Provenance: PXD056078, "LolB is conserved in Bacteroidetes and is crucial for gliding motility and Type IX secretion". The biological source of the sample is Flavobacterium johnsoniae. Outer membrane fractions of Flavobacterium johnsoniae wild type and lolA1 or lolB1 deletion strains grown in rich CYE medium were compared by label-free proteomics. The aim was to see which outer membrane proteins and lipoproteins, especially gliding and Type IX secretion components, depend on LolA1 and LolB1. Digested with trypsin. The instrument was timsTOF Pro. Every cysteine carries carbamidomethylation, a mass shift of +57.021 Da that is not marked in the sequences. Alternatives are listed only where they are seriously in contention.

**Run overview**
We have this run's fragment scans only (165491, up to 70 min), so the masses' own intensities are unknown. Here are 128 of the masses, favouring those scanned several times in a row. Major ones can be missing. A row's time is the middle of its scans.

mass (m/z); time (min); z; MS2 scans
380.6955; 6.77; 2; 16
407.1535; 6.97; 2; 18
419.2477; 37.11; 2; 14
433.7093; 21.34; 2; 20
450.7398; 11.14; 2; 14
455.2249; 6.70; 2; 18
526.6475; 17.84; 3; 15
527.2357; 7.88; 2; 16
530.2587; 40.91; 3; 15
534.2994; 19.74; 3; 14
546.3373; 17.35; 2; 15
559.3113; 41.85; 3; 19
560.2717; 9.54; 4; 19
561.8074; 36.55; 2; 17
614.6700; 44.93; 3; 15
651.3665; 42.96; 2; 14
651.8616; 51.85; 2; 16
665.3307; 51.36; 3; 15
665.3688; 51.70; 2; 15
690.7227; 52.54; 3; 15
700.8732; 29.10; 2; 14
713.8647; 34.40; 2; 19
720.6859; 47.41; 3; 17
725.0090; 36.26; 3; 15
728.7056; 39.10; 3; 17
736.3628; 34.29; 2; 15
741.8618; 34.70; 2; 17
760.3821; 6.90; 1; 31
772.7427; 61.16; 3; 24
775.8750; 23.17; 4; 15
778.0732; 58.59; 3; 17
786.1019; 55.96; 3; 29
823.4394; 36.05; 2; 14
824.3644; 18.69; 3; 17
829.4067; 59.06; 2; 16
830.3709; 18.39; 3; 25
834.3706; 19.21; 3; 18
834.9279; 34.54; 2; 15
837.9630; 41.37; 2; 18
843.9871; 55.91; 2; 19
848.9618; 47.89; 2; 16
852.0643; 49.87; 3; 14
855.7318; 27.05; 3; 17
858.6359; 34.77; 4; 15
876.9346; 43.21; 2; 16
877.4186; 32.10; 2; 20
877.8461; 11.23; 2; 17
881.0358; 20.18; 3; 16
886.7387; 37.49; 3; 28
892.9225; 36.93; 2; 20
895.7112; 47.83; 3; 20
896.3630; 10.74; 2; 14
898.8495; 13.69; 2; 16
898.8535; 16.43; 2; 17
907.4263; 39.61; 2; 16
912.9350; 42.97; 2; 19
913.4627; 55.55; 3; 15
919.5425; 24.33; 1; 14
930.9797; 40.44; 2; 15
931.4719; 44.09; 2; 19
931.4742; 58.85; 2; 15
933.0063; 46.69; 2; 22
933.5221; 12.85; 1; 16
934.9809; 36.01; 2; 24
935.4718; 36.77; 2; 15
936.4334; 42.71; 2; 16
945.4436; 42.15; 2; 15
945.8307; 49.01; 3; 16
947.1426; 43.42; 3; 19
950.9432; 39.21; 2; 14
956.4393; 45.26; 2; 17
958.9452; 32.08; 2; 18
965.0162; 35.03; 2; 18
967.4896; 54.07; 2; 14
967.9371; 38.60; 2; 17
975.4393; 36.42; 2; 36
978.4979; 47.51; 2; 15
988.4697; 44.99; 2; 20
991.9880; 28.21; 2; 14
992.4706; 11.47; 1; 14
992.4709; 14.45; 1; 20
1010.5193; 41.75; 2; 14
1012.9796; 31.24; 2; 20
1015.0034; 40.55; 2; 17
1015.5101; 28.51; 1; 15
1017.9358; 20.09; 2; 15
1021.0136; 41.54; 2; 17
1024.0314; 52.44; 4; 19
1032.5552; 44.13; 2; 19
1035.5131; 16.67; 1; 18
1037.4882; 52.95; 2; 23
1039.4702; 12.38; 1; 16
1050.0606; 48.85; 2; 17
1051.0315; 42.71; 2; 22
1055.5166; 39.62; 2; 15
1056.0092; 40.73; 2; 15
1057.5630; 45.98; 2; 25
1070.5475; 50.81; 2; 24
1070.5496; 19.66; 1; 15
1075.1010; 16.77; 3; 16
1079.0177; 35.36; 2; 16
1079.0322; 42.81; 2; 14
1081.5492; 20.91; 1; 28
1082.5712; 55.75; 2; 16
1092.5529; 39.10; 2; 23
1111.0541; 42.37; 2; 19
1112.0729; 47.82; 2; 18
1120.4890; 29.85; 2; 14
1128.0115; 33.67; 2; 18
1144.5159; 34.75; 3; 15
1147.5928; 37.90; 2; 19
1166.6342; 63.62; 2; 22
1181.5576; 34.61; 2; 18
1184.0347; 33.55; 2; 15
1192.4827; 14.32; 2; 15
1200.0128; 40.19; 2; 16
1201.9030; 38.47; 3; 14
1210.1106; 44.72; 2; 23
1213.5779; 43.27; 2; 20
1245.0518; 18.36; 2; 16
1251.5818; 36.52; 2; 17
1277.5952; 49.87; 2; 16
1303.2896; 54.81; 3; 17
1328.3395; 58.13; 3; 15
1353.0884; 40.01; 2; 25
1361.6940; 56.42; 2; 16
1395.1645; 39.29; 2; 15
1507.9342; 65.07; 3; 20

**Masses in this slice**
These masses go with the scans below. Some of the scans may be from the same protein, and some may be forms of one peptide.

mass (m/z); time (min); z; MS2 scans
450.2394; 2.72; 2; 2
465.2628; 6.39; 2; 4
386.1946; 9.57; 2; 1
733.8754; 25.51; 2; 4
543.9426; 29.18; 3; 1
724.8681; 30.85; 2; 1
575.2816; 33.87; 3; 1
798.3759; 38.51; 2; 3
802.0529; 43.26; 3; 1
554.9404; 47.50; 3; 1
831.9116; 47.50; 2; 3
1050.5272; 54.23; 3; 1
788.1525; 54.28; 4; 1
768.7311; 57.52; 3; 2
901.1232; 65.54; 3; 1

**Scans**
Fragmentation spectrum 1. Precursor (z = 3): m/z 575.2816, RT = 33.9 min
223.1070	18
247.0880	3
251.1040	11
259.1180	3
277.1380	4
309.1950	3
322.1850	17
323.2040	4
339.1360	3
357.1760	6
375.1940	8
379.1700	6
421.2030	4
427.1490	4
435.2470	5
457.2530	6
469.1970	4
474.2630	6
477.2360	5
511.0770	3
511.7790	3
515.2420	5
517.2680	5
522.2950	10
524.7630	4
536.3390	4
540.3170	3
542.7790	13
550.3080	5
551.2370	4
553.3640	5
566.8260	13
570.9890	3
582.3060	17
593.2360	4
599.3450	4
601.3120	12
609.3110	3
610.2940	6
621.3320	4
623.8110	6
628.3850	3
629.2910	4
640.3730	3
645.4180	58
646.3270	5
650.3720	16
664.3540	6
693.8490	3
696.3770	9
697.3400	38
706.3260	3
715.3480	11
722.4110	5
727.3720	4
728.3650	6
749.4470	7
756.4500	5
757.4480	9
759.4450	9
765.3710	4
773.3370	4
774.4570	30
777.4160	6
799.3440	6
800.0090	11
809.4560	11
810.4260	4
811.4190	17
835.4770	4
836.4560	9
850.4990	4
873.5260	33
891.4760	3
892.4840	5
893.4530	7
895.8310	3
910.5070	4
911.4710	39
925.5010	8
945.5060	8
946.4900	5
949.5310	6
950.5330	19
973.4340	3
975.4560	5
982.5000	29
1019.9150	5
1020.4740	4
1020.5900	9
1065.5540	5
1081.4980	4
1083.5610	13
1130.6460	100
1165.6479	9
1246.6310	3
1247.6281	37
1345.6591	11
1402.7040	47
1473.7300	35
Top hit: SYAGVYTATIDFCKK
Posterior probability: 99%
Source protein: Isocitrate dehydrogenase [NADP] (SAMN05444388_10679, A0A1M5PWD0)
Matched peaks:
a(2) 223.11
b(2) 251.10
b(4) 379.17
y(3) 435.25
internal-TIDF 477.24
y(4) 582.31
y(10)^2 623.81
y(11)-H2O^2 664.35
y(5) 697.34
y(13)-H2O^2 728.37
y(6) 810.43
y(7)-H2O 893.45
y(7) 911.47
y(8) 982.50
y(9)-H2O 1065.55
y(9) 1083.56
y(10) 1246.63
y(11) 1345.66
y(12) 1402.70
y(13) 1473.73

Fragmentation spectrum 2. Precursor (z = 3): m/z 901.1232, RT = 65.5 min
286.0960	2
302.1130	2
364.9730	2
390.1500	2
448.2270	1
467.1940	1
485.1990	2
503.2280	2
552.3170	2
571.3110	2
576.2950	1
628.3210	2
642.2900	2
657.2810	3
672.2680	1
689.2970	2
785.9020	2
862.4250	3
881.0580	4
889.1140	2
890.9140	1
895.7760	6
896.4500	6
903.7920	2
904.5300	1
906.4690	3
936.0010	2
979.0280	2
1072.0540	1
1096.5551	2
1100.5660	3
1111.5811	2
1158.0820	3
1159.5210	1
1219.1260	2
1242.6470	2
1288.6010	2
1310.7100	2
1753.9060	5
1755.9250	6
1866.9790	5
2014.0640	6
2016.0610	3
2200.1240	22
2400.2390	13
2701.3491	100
Top hit: WDSLGEFLALGASLEHLGQTLDNSK
Posterior probability: 90%
Source protein: Isocitrate dehydrogenase [NADP] (SAMN05444388_10679, A0A1M5PWD0)
Matched peaks:
b(2) 302.11
y(5) 576.30
y(8) 862.43
y(20)^2 1072.05
y(21)^2 1100.57
y(17) 1753.91
y(18) 1866.98
y(19) 2014.06
y(21) 2200.12
y(23) 2400.24
p 2701.35

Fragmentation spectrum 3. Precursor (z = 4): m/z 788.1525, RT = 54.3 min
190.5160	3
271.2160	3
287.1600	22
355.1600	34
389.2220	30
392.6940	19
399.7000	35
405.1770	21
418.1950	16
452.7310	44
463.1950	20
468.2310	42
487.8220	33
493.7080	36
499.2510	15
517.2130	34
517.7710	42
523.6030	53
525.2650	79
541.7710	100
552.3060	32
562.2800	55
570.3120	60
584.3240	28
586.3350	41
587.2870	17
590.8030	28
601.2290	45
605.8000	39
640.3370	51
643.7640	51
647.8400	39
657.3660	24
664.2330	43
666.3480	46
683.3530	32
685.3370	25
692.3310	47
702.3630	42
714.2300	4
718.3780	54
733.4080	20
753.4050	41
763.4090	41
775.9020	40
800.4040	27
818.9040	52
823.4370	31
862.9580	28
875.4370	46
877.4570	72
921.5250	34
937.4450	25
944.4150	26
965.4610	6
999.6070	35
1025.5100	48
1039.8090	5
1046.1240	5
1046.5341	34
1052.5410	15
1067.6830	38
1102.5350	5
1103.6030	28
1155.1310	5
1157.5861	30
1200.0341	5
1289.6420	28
Top hit: IAGRPEQAEVEAAIDQAIANGPALAMVNSDK
Posterior probability: 90%
Source protein: Isocitrate dehydrogenase [NADP] (SAMN05444388_10679, A0A1M5PWD0)
Matched peaks:
b(9)-NH3^2 468.23
b(10)-NH3^2 517.77
y(5) 562.28
b(11)^2 590.80
b(14)^2 718.38
b(15)^2 775.90
y(16)^2 800.40
b(8) 823.44
b(17)^2 875.44
y(8) 877.46
y(11) 1102.54

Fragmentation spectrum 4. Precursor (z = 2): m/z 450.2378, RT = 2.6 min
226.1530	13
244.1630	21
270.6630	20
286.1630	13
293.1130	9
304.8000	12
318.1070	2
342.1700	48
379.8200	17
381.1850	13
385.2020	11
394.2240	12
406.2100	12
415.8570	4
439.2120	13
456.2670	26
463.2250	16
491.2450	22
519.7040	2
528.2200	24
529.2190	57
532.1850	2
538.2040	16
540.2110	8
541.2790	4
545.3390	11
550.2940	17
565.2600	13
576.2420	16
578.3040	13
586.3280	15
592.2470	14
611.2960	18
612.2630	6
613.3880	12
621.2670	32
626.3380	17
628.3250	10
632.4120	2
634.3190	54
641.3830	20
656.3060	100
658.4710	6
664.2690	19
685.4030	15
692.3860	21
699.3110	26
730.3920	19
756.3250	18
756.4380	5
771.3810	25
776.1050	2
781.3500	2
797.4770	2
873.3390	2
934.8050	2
Top hit: KHGAFDPK
Posterior probability: 98%
Source protein: Isocitrate dehydrogenase [NADP] (SAMN05444388_10679, A0A1M5PWD0)
Matched peaks:
y(2)-H2O 226.15
y(2) 244.16
y(3)-NH3 342.17
b(4) 394.22
b(5) 541.28
y(6) 634.32
b(6) 656.31
y(7) 771.38

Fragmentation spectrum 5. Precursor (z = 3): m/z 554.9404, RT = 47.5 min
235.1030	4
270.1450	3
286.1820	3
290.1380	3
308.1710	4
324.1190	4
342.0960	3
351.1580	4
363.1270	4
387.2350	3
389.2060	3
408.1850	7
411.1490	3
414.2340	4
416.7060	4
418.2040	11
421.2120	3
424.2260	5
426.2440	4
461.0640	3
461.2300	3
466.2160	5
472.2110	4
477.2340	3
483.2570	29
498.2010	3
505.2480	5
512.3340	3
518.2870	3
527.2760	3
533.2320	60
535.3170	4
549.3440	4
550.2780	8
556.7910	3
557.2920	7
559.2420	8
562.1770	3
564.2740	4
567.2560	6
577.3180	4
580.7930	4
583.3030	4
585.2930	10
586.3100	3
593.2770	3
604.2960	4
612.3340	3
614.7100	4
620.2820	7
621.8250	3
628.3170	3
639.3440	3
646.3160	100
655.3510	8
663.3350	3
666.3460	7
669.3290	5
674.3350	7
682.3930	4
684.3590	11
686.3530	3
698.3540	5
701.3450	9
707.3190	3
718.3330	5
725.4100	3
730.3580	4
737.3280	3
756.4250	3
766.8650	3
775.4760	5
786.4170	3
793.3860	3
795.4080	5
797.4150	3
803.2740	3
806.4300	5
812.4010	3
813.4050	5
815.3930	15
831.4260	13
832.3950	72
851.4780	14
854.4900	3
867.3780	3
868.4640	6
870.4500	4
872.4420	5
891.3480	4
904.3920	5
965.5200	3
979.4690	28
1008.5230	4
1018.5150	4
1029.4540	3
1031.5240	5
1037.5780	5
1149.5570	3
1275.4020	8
Top hit: LSDTPAVFWLDENR
Posterior probability: 99%
Source protein: Isocitrate dehydrogenase [NADP] (SAMN05444388_10679, A0A1M5PWD0)
Matched peaks:
internal-TPA 270.15
y(6)-NH3^2 408.19
y(6)^2 416.71
y(3) 418.20
y(4) 533.23
a(6) 557.29
b(6) 585.29
y(5)-H2O 628.32
y(5) 646.32
b(7)-H2O 666.35
y(11)^2 674.34
b(7) 684.36
y(13)-NH3^2 766.87
b(8)-H2O 813.41
b(8) 831.43
y(6) 832.40
y(7) 979.47
y(9) 1149.56

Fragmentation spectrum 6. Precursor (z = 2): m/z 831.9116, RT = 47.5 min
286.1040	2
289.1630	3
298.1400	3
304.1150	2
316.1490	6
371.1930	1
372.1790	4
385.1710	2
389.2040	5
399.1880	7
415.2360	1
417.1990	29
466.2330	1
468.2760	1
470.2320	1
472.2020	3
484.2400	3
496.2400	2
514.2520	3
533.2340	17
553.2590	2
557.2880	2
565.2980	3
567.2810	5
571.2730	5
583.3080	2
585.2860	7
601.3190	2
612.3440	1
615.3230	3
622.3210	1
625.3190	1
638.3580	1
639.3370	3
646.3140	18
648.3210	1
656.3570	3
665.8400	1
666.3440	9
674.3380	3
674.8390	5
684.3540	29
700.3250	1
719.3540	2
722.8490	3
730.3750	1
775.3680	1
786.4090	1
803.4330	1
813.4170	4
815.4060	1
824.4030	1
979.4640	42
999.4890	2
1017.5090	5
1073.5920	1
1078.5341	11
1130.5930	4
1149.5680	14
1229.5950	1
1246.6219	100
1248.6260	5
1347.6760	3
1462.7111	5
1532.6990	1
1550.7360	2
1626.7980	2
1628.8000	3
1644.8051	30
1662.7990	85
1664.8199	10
The same neutral mass as scan 5, at another charge and at about the same time. Shared peaks include that scan's b(6), b(7), y(4), y(5), y(7), y(9) and y(11)^2.
Top hit: LSDTPAVFWLDENR
Posterior probability: 99%
Source protein: Isocitrate dehydrogenase [NADP] (SAMN05444388_10679, A0A1M5PWD0)
Matched peaks:
internal-SDT-H2O 286.10
y(2) 289.16
b(3)-H2O 298.14
internal-SDT 304.12
b(3) 316.15
internal-DTPA 385.17
a(4) 389.20
b(4)-H2O 399.19
internal-PAVF 415.24
b(4) 417.20
internal-LDEN 472.20
b(5)-H2O 496.24
b(5) 514.25
y(4) 533.23
b(6)-H2O 567.28
b(6) 585.29
y(5) 646.31
b(7)-H2O 666.34
y(11)^2 674.34
y(11)^2 iso1 674.84
b(7) 684.35
y(12)-H2O^2 722.85
y(13)^2 775.37
b(8)-H2O 813.42
y(7) 979.46
b(9)-H2O 999.49
b(9) 1017.51
y(8) 1078.53
b(10) 1130.59
y(9) 1149.57
y(10)-NH3 1229.60
y(10) 1246.62
y(11) 1347.68
y(12) 1462.71
y(13)-NH3 1532.70

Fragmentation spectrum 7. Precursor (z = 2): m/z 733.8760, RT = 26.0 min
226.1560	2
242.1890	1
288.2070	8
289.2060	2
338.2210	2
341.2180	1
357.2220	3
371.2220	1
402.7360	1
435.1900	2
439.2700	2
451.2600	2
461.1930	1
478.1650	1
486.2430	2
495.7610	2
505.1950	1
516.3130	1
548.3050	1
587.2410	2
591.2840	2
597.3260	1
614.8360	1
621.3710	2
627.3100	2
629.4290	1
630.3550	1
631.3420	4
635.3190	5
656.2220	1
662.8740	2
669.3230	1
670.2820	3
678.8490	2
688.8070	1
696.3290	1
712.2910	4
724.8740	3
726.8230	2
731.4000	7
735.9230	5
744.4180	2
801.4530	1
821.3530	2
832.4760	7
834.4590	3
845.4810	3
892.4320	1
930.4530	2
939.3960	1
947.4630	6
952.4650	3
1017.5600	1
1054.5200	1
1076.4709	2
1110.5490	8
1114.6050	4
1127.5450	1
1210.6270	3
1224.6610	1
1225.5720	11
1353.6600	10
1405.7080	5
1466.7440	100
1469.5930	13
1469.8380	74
Top hit: LKDYDTTNLDIR
Posterior probability: 99%
Source protein: Isocitrate dehydrogenase [NADP] (SAMN05444388_10679, A0A1M5PWD0)
Matched peaks:
b(2) 242.19
y(2) 288.21
y(4) 516.31
y(5) 630.36
p-H2O^2 724.87
y(6) 731.40
y(8)-NH3 930.45
y(8) 947.46
y(9) 1110.55
y(10) 1225.57
y(11) 1353.66
p 1466.74

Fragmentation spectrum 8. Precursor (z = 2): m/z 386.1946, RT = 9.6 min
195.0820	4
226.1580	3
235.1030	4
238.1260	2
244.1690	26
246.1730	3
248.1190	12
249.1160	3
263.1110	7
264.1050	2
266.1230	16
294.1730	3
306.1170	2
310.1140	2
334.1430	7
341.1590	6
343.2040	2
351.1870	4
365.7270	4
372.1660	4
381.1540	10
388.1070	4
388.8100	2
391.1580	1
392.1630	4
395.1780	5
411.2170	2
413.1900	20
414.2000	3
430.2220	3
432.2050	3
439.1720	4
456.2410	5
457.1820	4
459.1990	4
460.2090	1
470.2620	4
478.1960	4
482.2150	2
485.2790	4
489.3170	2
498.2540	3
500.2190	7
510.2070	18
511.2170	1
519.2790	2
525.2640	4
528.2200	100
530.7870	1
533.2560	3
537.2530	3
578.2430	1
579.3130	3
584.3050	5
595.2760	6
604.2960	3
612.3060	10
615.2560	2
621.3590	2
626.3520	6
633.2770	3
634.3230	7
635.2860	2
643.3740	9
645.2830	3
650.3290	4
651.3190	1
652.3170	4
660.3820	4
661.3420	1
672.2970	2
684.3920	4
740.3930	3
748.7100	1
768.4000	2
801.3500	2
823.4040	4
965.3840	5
Against scan 4, this peptide measures about 128.09 Da lighter. Recurring here: scan 4's y(2) and y(6). Moved by the same mass: scan 4's b(5) to 413.19 (b(4) here), b(6) to 528.22 (b(5) here).
Top hit: HGAFDPK
Posterior probability: 80%
Source protein: Isocitrate dehydrogenase [NADP] (SAMN05444388_10679, A0A1M5PWD0), if the peptide is right
Matched peaks:
a(3) 238.13
y(2) 244.17
b(3)-H2O 248.12
b(3) 266.12
internal-GAFD 391.16
b(4)-H2O 395.18
b(4) 413.19
b(5)-H2O 510.21
b(5) 528.22
y(6) 634.32

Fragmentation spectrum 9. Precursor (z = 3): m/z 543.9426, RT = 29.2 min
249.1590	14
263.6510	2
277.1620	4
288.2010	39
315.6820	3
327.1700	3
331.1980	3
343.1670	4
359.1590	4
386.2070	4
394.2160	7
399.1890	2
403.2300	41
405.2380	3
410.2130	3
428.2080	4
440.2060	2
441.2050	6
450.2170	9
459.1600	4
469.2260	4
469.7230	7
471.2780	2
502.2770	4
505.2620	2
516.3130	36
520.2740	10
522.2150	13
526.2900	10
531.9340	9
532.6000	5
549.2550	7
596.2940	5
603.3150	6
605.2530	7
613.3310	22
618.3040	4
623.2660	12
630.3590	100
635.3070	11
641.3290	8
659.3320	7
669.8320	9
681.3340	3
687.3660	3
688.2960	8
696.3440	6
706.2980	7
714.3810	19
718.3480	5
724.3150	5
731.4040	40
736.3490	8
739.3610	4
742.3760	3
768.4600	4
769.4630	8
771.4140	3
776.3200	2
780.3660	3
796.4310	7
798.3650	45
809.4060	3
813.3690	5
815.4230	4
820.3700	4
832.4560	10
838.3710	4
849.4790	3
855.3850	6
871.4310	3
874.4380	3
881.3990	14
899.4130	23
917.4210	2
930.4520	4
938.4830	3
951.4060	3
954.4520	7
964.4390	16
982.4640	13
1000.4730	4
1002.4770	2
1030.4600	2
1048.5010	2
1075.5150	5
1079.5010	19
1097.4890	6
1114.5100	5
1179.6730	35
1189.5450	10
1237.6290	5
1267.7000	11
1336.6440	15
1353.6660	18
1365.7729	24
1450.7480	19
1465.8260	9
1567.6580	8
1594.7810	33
Relative to scan 7, the neutral mass is about 163.07 Da heavier. Recurring here: scan 7's y(2), y(4), y(5), y(6) and y(11).
Top hit: YLKDYDTTNLDIR
Posterior probability: 99%
Source protein: Isocitrate dehydrogenase [NADP] (SAMN05444388_10679, A0A1M5PWD0)
Matched peaks:
a(2) 249.16
y(2) 288.20
y(5)^2 315.68
y(3)-NH3 386.21
y(3) 403.23
b(7)-H2O^2 441.21
b(7)^2 450.22
y(4) 516.31
b(4) 520.27
y(5)-NH3 613.33
y(5) 630.36
y(6)-NH3 714.38
y(6) 731.40
b(6)-H2O 780.37
b(6) 798.37
y(7)-NH3 815.42
y(7) 832.46
b(7)-H2O 881.40
b(7) 899.41
y(8)-NH3 930.45
b(8)-H2O 982.46
b(8) 1000.47
b(9)-NH3 1097.49
b(9) 1114.51
y(11)-NH3 1336.64
y(11) 1353.67
Further peaks fit a co-eluting peptide: YVVSPEGKPLGGLPSK, 3+, precursor 543.31. Ions: y(3) 331.20, y(8) 768.46, y(12) 1179.67, y(14) 1365.77

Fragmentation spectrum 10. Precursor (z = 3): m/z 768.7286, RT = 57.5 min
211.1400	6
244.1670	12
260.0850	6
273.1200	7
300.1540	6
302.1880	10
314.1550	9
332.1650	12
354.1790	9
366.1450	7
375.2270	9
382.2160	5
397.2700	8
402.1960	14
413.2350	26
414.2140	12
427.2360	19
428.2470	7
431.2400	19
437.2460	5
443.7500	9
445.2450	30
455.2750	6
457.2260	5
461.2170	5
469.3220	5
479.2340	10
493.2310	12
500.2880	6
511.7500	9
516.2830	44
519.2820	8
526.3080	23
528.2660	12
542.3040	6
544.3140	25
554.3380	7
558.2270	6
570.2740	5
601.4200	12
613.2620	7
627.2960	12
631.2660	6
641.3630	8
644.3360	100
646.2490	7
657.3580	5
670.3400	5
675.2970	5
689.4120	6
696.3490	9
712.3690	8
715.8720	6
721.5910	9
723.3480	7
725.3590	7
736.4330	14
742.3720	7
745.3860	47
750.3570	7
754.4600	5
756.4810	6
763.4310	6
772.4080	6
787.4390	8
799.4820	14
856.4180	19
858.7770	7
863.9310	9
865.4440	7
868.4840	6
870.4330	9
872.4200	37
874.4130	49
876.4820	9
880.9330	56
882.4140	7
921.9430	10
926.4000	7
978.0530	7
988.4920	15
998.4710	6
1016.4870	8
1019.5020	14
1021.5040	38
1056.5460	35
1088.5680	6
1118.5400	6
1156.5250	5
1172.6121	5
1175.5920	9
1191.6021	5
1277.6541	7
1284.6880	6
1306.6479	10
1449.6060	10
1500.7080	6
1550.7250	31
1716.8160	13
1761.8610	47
Top hit: MLSIVPLMNGGGLFETGAGGSAPK
Posterior probability: 99%
Source protein: Isocitrate dehydrogenase [NADP] (SAMN05444388_10679, A0A1M5PWD0)
Matched peaks:
y(2) 244.17
internal-AGGS 273.12
b(3)-H2O 314.16
b(3) 332.17
b(4)-H2O 427.24
b(4) 445.25
y(6) 516.28
b(5)-H2O 526.31
b(5) 544.31
internal-PLMNGG 570.27
b(6) 641.36
y(8) 644.34
b(7)-H2O 736.43
y(9) 745.39
b(7) 754.46
y(10)-H2O 856.42
y(19)-NH3^2 872.42
y(10) 874.41
y(19)^2 880.93
y(20)-NH3^2 921.94
y(11) 1021.50
b(10) 1056.55
y(13) 1191.60
y(17) 1550.73

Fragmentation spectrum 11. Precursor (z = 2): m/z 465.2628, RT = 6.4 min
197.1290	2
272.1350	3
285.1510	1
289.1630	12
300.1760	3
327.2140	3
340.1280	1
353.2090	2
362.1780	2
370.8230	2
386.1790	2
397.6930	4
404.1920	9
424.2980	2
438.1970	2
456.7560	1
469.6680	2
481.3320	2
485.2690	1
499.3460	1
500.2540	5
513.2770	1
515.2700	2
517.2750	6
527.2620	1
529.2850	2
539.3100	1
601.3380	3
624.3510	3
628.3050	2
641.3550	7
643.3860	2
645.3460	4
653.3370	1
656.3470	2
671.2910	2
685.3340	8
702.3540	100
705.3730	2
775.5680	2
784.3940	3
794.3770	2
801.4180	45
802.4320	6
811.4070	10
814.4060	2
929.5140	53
Top hit: KVGQIDNR
Posterior probability: 99%
Source protein: Isocitrate dehydrogenase [NADP] (SAMN05444388_10679, A0A1M5PWD0)
Matched peaks:
y(2)-NH3 272.14
y(2) 289.16
y(3)-H2O 386.18
y(3) 404.19
p-NH3^2 456.76
y(4)-NH3 500.25
y(4) 517.28
y(5)-NH3 628.31
b(6) 641.36
y(6)-NH3 685.33
y(6) 702.35
y(7)-NH3 784.39
y(7) 801.42
p 929.51

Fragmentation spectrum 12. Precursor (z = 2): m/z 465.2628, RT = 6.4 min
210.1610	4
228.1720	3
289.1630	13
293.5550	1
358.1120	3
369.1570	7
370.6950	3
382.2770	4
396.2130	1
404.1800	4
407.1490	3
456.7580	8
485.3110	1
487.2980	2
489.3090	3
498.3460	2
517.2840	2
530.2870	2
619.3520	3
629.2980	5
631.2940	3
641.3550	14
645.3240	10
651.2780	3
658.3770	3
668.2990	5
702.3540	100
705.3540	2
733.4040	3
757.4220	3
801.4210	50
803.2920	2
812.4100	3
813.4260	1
Same precursor as scan 11 and at about the same time. Recurring here: that scan's b(6), y(2), y(6) and y(7).
Top hit: KVGQIDNR
Posterior probability: 99%
Source protein: Isocitrate dehydrogenase [NADP] (SAMN05444388_10679, A0A1M5PWD0)
Matched peaks:
b(2)-H2O 210.16
b(2) 228.17
y(2) 289.16
b(6) 641.36
y(5) 645.32
y(6) 702.35
y(7) 801.42

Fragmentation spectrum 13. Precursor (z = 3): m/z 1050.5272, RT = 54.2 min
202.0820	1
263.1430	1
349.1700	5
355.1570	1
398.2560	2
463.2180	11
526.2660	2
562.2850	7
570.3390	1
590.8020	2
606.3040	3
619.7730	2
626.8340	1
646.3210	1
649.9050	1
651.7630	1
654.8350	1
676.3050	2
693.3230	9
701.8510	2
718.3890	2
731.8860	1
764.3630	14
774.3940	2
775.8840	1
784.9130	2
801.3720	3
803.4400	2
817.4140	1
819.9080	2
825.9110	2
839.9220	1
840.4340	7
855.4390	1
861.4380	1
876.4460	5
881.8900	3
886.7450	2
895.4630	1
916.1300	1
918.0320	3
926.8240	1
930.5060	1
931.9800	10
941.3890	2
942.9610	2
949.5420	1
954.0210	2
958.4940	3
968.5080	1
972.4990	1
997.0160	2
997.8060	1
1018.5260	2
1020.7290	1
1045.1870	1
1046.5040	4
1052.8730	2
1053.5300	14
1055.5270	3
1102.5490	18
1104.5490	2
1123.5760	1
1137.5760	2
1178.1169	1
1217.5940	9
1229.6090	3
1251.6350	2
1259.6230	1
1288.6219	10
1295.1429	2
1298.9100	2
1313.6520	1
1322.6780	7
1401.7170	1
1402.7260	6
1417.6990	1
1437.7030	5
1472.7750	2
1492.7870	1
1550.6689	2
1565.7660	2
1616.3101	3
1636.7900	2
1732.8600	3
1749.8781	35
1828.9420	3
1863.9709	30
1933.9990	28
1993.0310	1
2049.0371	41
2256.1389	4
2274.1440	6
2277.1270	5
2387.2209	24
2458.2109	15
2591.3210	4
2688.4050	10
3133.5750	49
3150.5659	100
Same neutral mass as scan 3, at another charge and at about the same time. The peaks in common include that scan's b(11)^2, b(14)^2, b(15)^2, y(5) and y(11).
Top hit: IAGRPEQAEVEAAIDQAIANGPALAMVNSDK
Posterior probability: 99%
Source protein: Isocitrate dehydrogenase [NADP] (SAMN05444388_10679, A0A1M5PWD0)
Matched peaks:
y(3) 349.17
b(4) 398.26
y(4) 463.22
y(5) 562.29
b(11)^2 590.80
y(6)-NH3 676.31
y(6) 693.32
b(14)^2 718.39
y(7) 764.36
b(15)^2 775.88
b(16)^2 839.92
b(18)^2 931.98
b(19)-H2O^2 958.49
y(11) 1102.55
b(12) 1251.64
b(13) 1322.68
b(17)-NH3 1732.86
b(17) 1749.88
b(19) 1934.00
b(23)-NH3 2256.14

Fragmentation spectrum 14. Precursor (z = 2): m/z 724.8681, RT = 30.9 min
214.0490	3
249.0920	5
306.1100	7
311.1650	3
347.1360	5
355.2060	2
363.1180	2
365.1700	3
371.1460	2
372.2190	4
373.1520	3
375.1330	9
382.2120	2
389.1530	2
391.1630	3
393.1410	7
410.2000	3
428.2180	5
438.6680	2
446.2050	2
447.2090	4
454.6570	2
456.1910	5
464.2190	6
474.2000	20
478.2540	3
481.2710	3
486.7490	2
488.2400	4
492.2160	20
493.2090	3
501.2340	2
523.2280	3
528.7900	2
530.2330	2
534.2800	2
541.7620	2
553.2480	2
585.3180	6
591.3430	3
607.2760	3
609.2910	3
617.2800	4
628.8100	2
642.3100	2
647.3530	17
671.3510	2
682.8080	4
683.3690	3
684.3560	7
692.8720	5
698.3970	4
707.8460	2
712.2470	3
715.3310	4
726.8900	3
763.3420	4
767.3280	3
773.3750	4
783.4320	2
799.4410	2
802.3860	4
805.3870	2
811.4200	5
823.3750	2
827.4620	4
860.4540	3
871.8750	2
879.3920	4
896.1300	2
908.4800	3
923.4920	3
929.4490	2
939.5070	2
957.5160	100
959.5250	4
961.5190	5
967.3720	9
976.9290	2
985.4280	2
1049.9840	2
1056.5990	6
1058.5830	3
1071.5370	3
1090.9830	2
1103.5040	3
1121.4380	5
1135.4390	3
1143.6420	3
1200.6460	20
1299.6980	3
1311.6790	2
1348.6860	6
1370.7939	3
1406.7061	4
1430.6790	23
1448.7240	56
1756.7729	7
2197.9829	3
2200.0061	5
Top hit: TM[Oxidation]GSVPNVGLMAQK
Posterior probability: 99%
Source protein: Isocitrate dehydrogenase [NADP] (SAMN05444388_10679, A0A1M5PWD0)
Matched peaks:
b(2) 249.09
b(3) 306.11
b(4)-H2O 375.13
internal-M[Oxidation]GSV 391.16
b(4) 393.14
a(5) 464.22
b(5)-H2O 474.20
b(5) 492.22
y(10)^2 528.79
y(6) 647.35
b(8) 802.39
y(8) 860.45
b(10)-CH4SO 908.48
y(9) 957.52
y(10) 1056.60
b(11) 1103.50
y(12) 1200.65
p 1448.72

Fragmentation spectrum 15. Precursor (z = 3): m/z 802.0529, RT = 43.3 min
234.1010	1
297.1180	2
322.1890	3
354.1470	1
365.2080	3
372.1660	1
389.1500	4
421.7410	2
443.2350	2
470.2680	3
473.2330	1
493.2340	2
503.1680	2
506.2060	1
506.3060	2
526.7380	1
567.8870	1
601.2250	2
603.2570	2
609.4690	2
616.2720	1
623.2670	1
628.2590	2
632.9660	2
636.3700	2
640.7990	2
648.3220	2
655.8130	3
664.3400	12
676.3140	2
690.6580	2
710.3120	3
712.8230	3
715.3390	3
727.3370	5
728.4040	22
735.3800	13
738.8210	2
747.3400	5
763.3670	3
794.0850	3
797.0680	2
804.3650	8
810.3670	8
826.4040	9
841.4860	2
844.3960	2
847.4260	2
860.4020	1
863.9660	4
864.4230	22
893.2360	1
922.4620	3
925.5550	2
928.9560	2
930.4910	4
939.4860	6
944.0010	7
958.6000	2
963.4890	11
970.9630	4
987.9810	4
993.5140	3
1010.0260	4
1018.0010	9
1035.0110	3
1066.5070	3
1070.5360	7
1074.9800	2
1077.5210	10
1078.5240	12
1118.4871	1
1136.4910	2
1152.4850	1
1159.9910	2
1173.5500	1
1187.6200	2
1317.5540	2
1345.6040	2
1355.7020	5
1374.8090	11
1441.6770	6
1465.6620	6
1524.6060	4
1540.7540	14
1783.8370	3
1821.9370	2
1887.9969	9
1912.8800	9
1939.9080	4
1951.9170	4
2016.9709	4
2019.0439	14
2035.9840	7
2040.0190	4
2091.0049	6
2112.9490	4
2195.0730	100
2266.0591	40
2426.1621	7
Top hit: VVDQNGNVLMEQNVEANDIFR
Posterior probability: 99%
Source protein: Isocitrate dehydrogenase [NADP] (SAMN05444388_10679, A0A1M5PWD0)
Matched peaks:
y(2) 322.19
internal-MEQ 389.15
y(5) 664.34
b(7)-NH3 710.31
b(7) 727.34
y(6) 735.38
b(8) 826.40
y(7) 864.42
b(9)-NH3 922.46
b(9) 939.49
y(8) 963.49
b(10) 1070.54
y(9) 1077.52
y(9) iso1 1078.52
b(13) 1441.68
y(12) 1465.66
b(14) 1540.75
b(18)-H2O 1951.92
y(18) 2091.00

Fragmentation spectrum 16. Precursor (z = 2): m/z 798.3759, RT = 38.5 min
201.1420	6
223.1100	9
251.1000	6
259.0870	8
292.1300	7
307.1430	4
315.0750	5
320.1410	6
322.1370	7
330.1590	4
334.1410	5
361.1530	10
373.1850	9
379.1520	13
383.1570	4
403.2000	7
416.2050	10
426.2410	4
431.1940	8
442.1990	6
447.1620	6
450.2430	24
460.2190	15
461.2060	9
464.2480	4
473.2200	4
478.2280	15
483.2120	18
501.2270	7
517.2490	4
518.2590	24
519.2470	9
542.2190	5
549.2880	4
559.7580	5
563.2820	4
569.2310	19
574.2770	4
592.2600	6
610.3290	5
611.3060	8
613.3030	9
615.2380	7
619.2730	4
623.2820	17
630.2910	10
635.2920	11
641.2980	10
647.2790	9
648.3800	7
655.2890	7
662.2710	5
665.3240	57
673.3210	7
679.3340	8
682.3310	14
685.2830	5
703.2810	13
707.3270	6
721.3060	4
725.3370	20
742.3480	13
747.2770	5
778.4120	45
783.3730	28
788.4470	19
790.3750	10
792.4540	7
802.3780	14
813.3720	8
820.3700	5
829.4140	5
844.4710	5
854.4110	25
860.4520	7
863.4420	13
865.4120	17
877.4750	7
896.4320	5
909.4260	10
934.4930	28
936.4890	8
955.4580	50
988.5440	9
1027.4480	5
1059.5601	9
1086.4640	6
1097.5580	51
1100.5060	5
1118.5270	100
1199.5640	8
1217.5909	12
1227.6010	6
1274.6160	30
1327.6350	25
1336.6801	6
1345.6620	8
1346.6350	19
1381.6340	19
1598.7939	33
Relative to scan 1, the neutral mass is about 128.09 Da lighter. Recurring here: that scan's b(2). Moved by the same mass: scan 1's y(6) to 682.33 (y(5) here), y(7) to 783.37 (y(6) here), y(8) to 854.41 (y(7) here), y(9) to 955.46 (y(8) here), y(10) to 1118.53 (y(9) here).
Top hit: SYAGVYTATIDFCK
Posterior probability: 99%
Source protein: Isocitrate dehydrogenase [NADP] (SAMN05444388_10679, A0A1M5PWD0)
Matched peaks:
a(2) 223.11
b(2) 251.10
internal-YAG 292.13
y(2) 307.14
b(3) 322.14
b(4)-H2O 361.15
b(5)-H2O 460.22
b(5) 478.23
y(9)^2 559.76
y(4) 569.23
a(6) 613.30
b(6)-H2O 623.28
b(6) 641.30
y(12)^2 673.32
y(5) 682.33
b(7) 742.35
y(6) 783.37
b(8) 813.37
y(7) 854.41
b(9)-H2O 896.43
y(8) 955.46
y(9)-H2O 1100.51
y(9) 1118.53
y(10)-H2O 1199.56
y(10) 1217.59
y(11) 1274.62
y(12)-H2O 1327.64
y(12) 1345.66

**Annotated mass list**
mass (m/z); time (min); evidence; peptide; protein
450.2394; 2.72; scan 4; KHGAFDPK; Isocitrate dehydrogenase [NADP] (A0A1M5PWD0)
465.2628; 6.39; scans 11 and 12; KVGQIDNR; Isocitrate dehydrogenase [NADP] (A0A1M5PWD0)
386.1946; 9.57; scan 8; HGAFDPK (uncertain); Isocitrate dehydrogenase [NADP] (A0A1M5PWD0), if the peptide is right
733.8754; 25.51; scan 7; LKDYDTTNLDIR; Isocitrate dehydrogenase [NADP] (A0A1M5PWD0)
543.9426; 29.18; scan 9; YLKDYDTTNLDIR; Isocitrate dehydrogenase [NADP] (A0A1M5PWD0)
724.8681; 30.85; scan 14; TM[Oxidation]GSVPNVGLMAQK; Isocitrate dehydrogenase [NADP] (A0A1M5PWD0)
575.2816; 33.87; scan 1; SYAGVYTATIDFCKK; Isocitrate dehydrogenase [NADP] (A0A1M5PWD0)
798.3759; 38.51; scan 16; SYAGVYTATIDFCK; Isocitrate dehydrogenase [NADP] (A0A1M5PWD0)
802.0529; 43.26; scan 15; VVDQNGNVLMEQNVEANDIFR; Isocitrate dehydrogenase [NADP] (A0A1M5PWD0)
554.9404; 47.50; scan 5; LSDTPAVFWLDENR; Isocitrate dehydrogenase [NADP] (A0A1M5PWD0)
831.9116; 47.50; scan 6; LSDTPAVFWLDENR; Isocitrate dehydrogenase [NADP] (A0A1M5PWD0)
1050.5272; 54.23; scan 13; IAGRPEQAEVEAAIDQAIANGPALAMVNSDK; Isocitrate dehydrogenase [NADP] (A0A1M5PWD0)
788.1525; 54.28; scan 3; IAGRPEQAEVEAAIDQAIANGPALAMVNSDK; Isocitrate dehydrogenase [NADP] (A0A1M5PWD0)
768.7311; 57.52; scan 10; MLSIVPLMNGGGLFETGAGGSAPK; Isocitrate dehydrogenase [NADP] (A0A1M5PWD0)
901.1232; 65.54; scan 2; WDSLGEFLALGASLEHLGQTLDNSK; Isocitrate dehydrogenase [NADP] (A0A1M5PWD0)

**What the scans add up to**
- Scans 1, 2, 3, 4, 5, 6, 7, 9, 10, 11, 12, 13, 14, 15 and 16: 12 peptides of Isocitrate dehydrogenase [NADP] (SAMN05444388_10679, A0A1M5PWD0). These scans cover residues 305-335, 380-415, 436-456, 478-491, 504-516, 564-587, 600-624 and 649-656 of its 740 residues. Scan 8 may belong here too.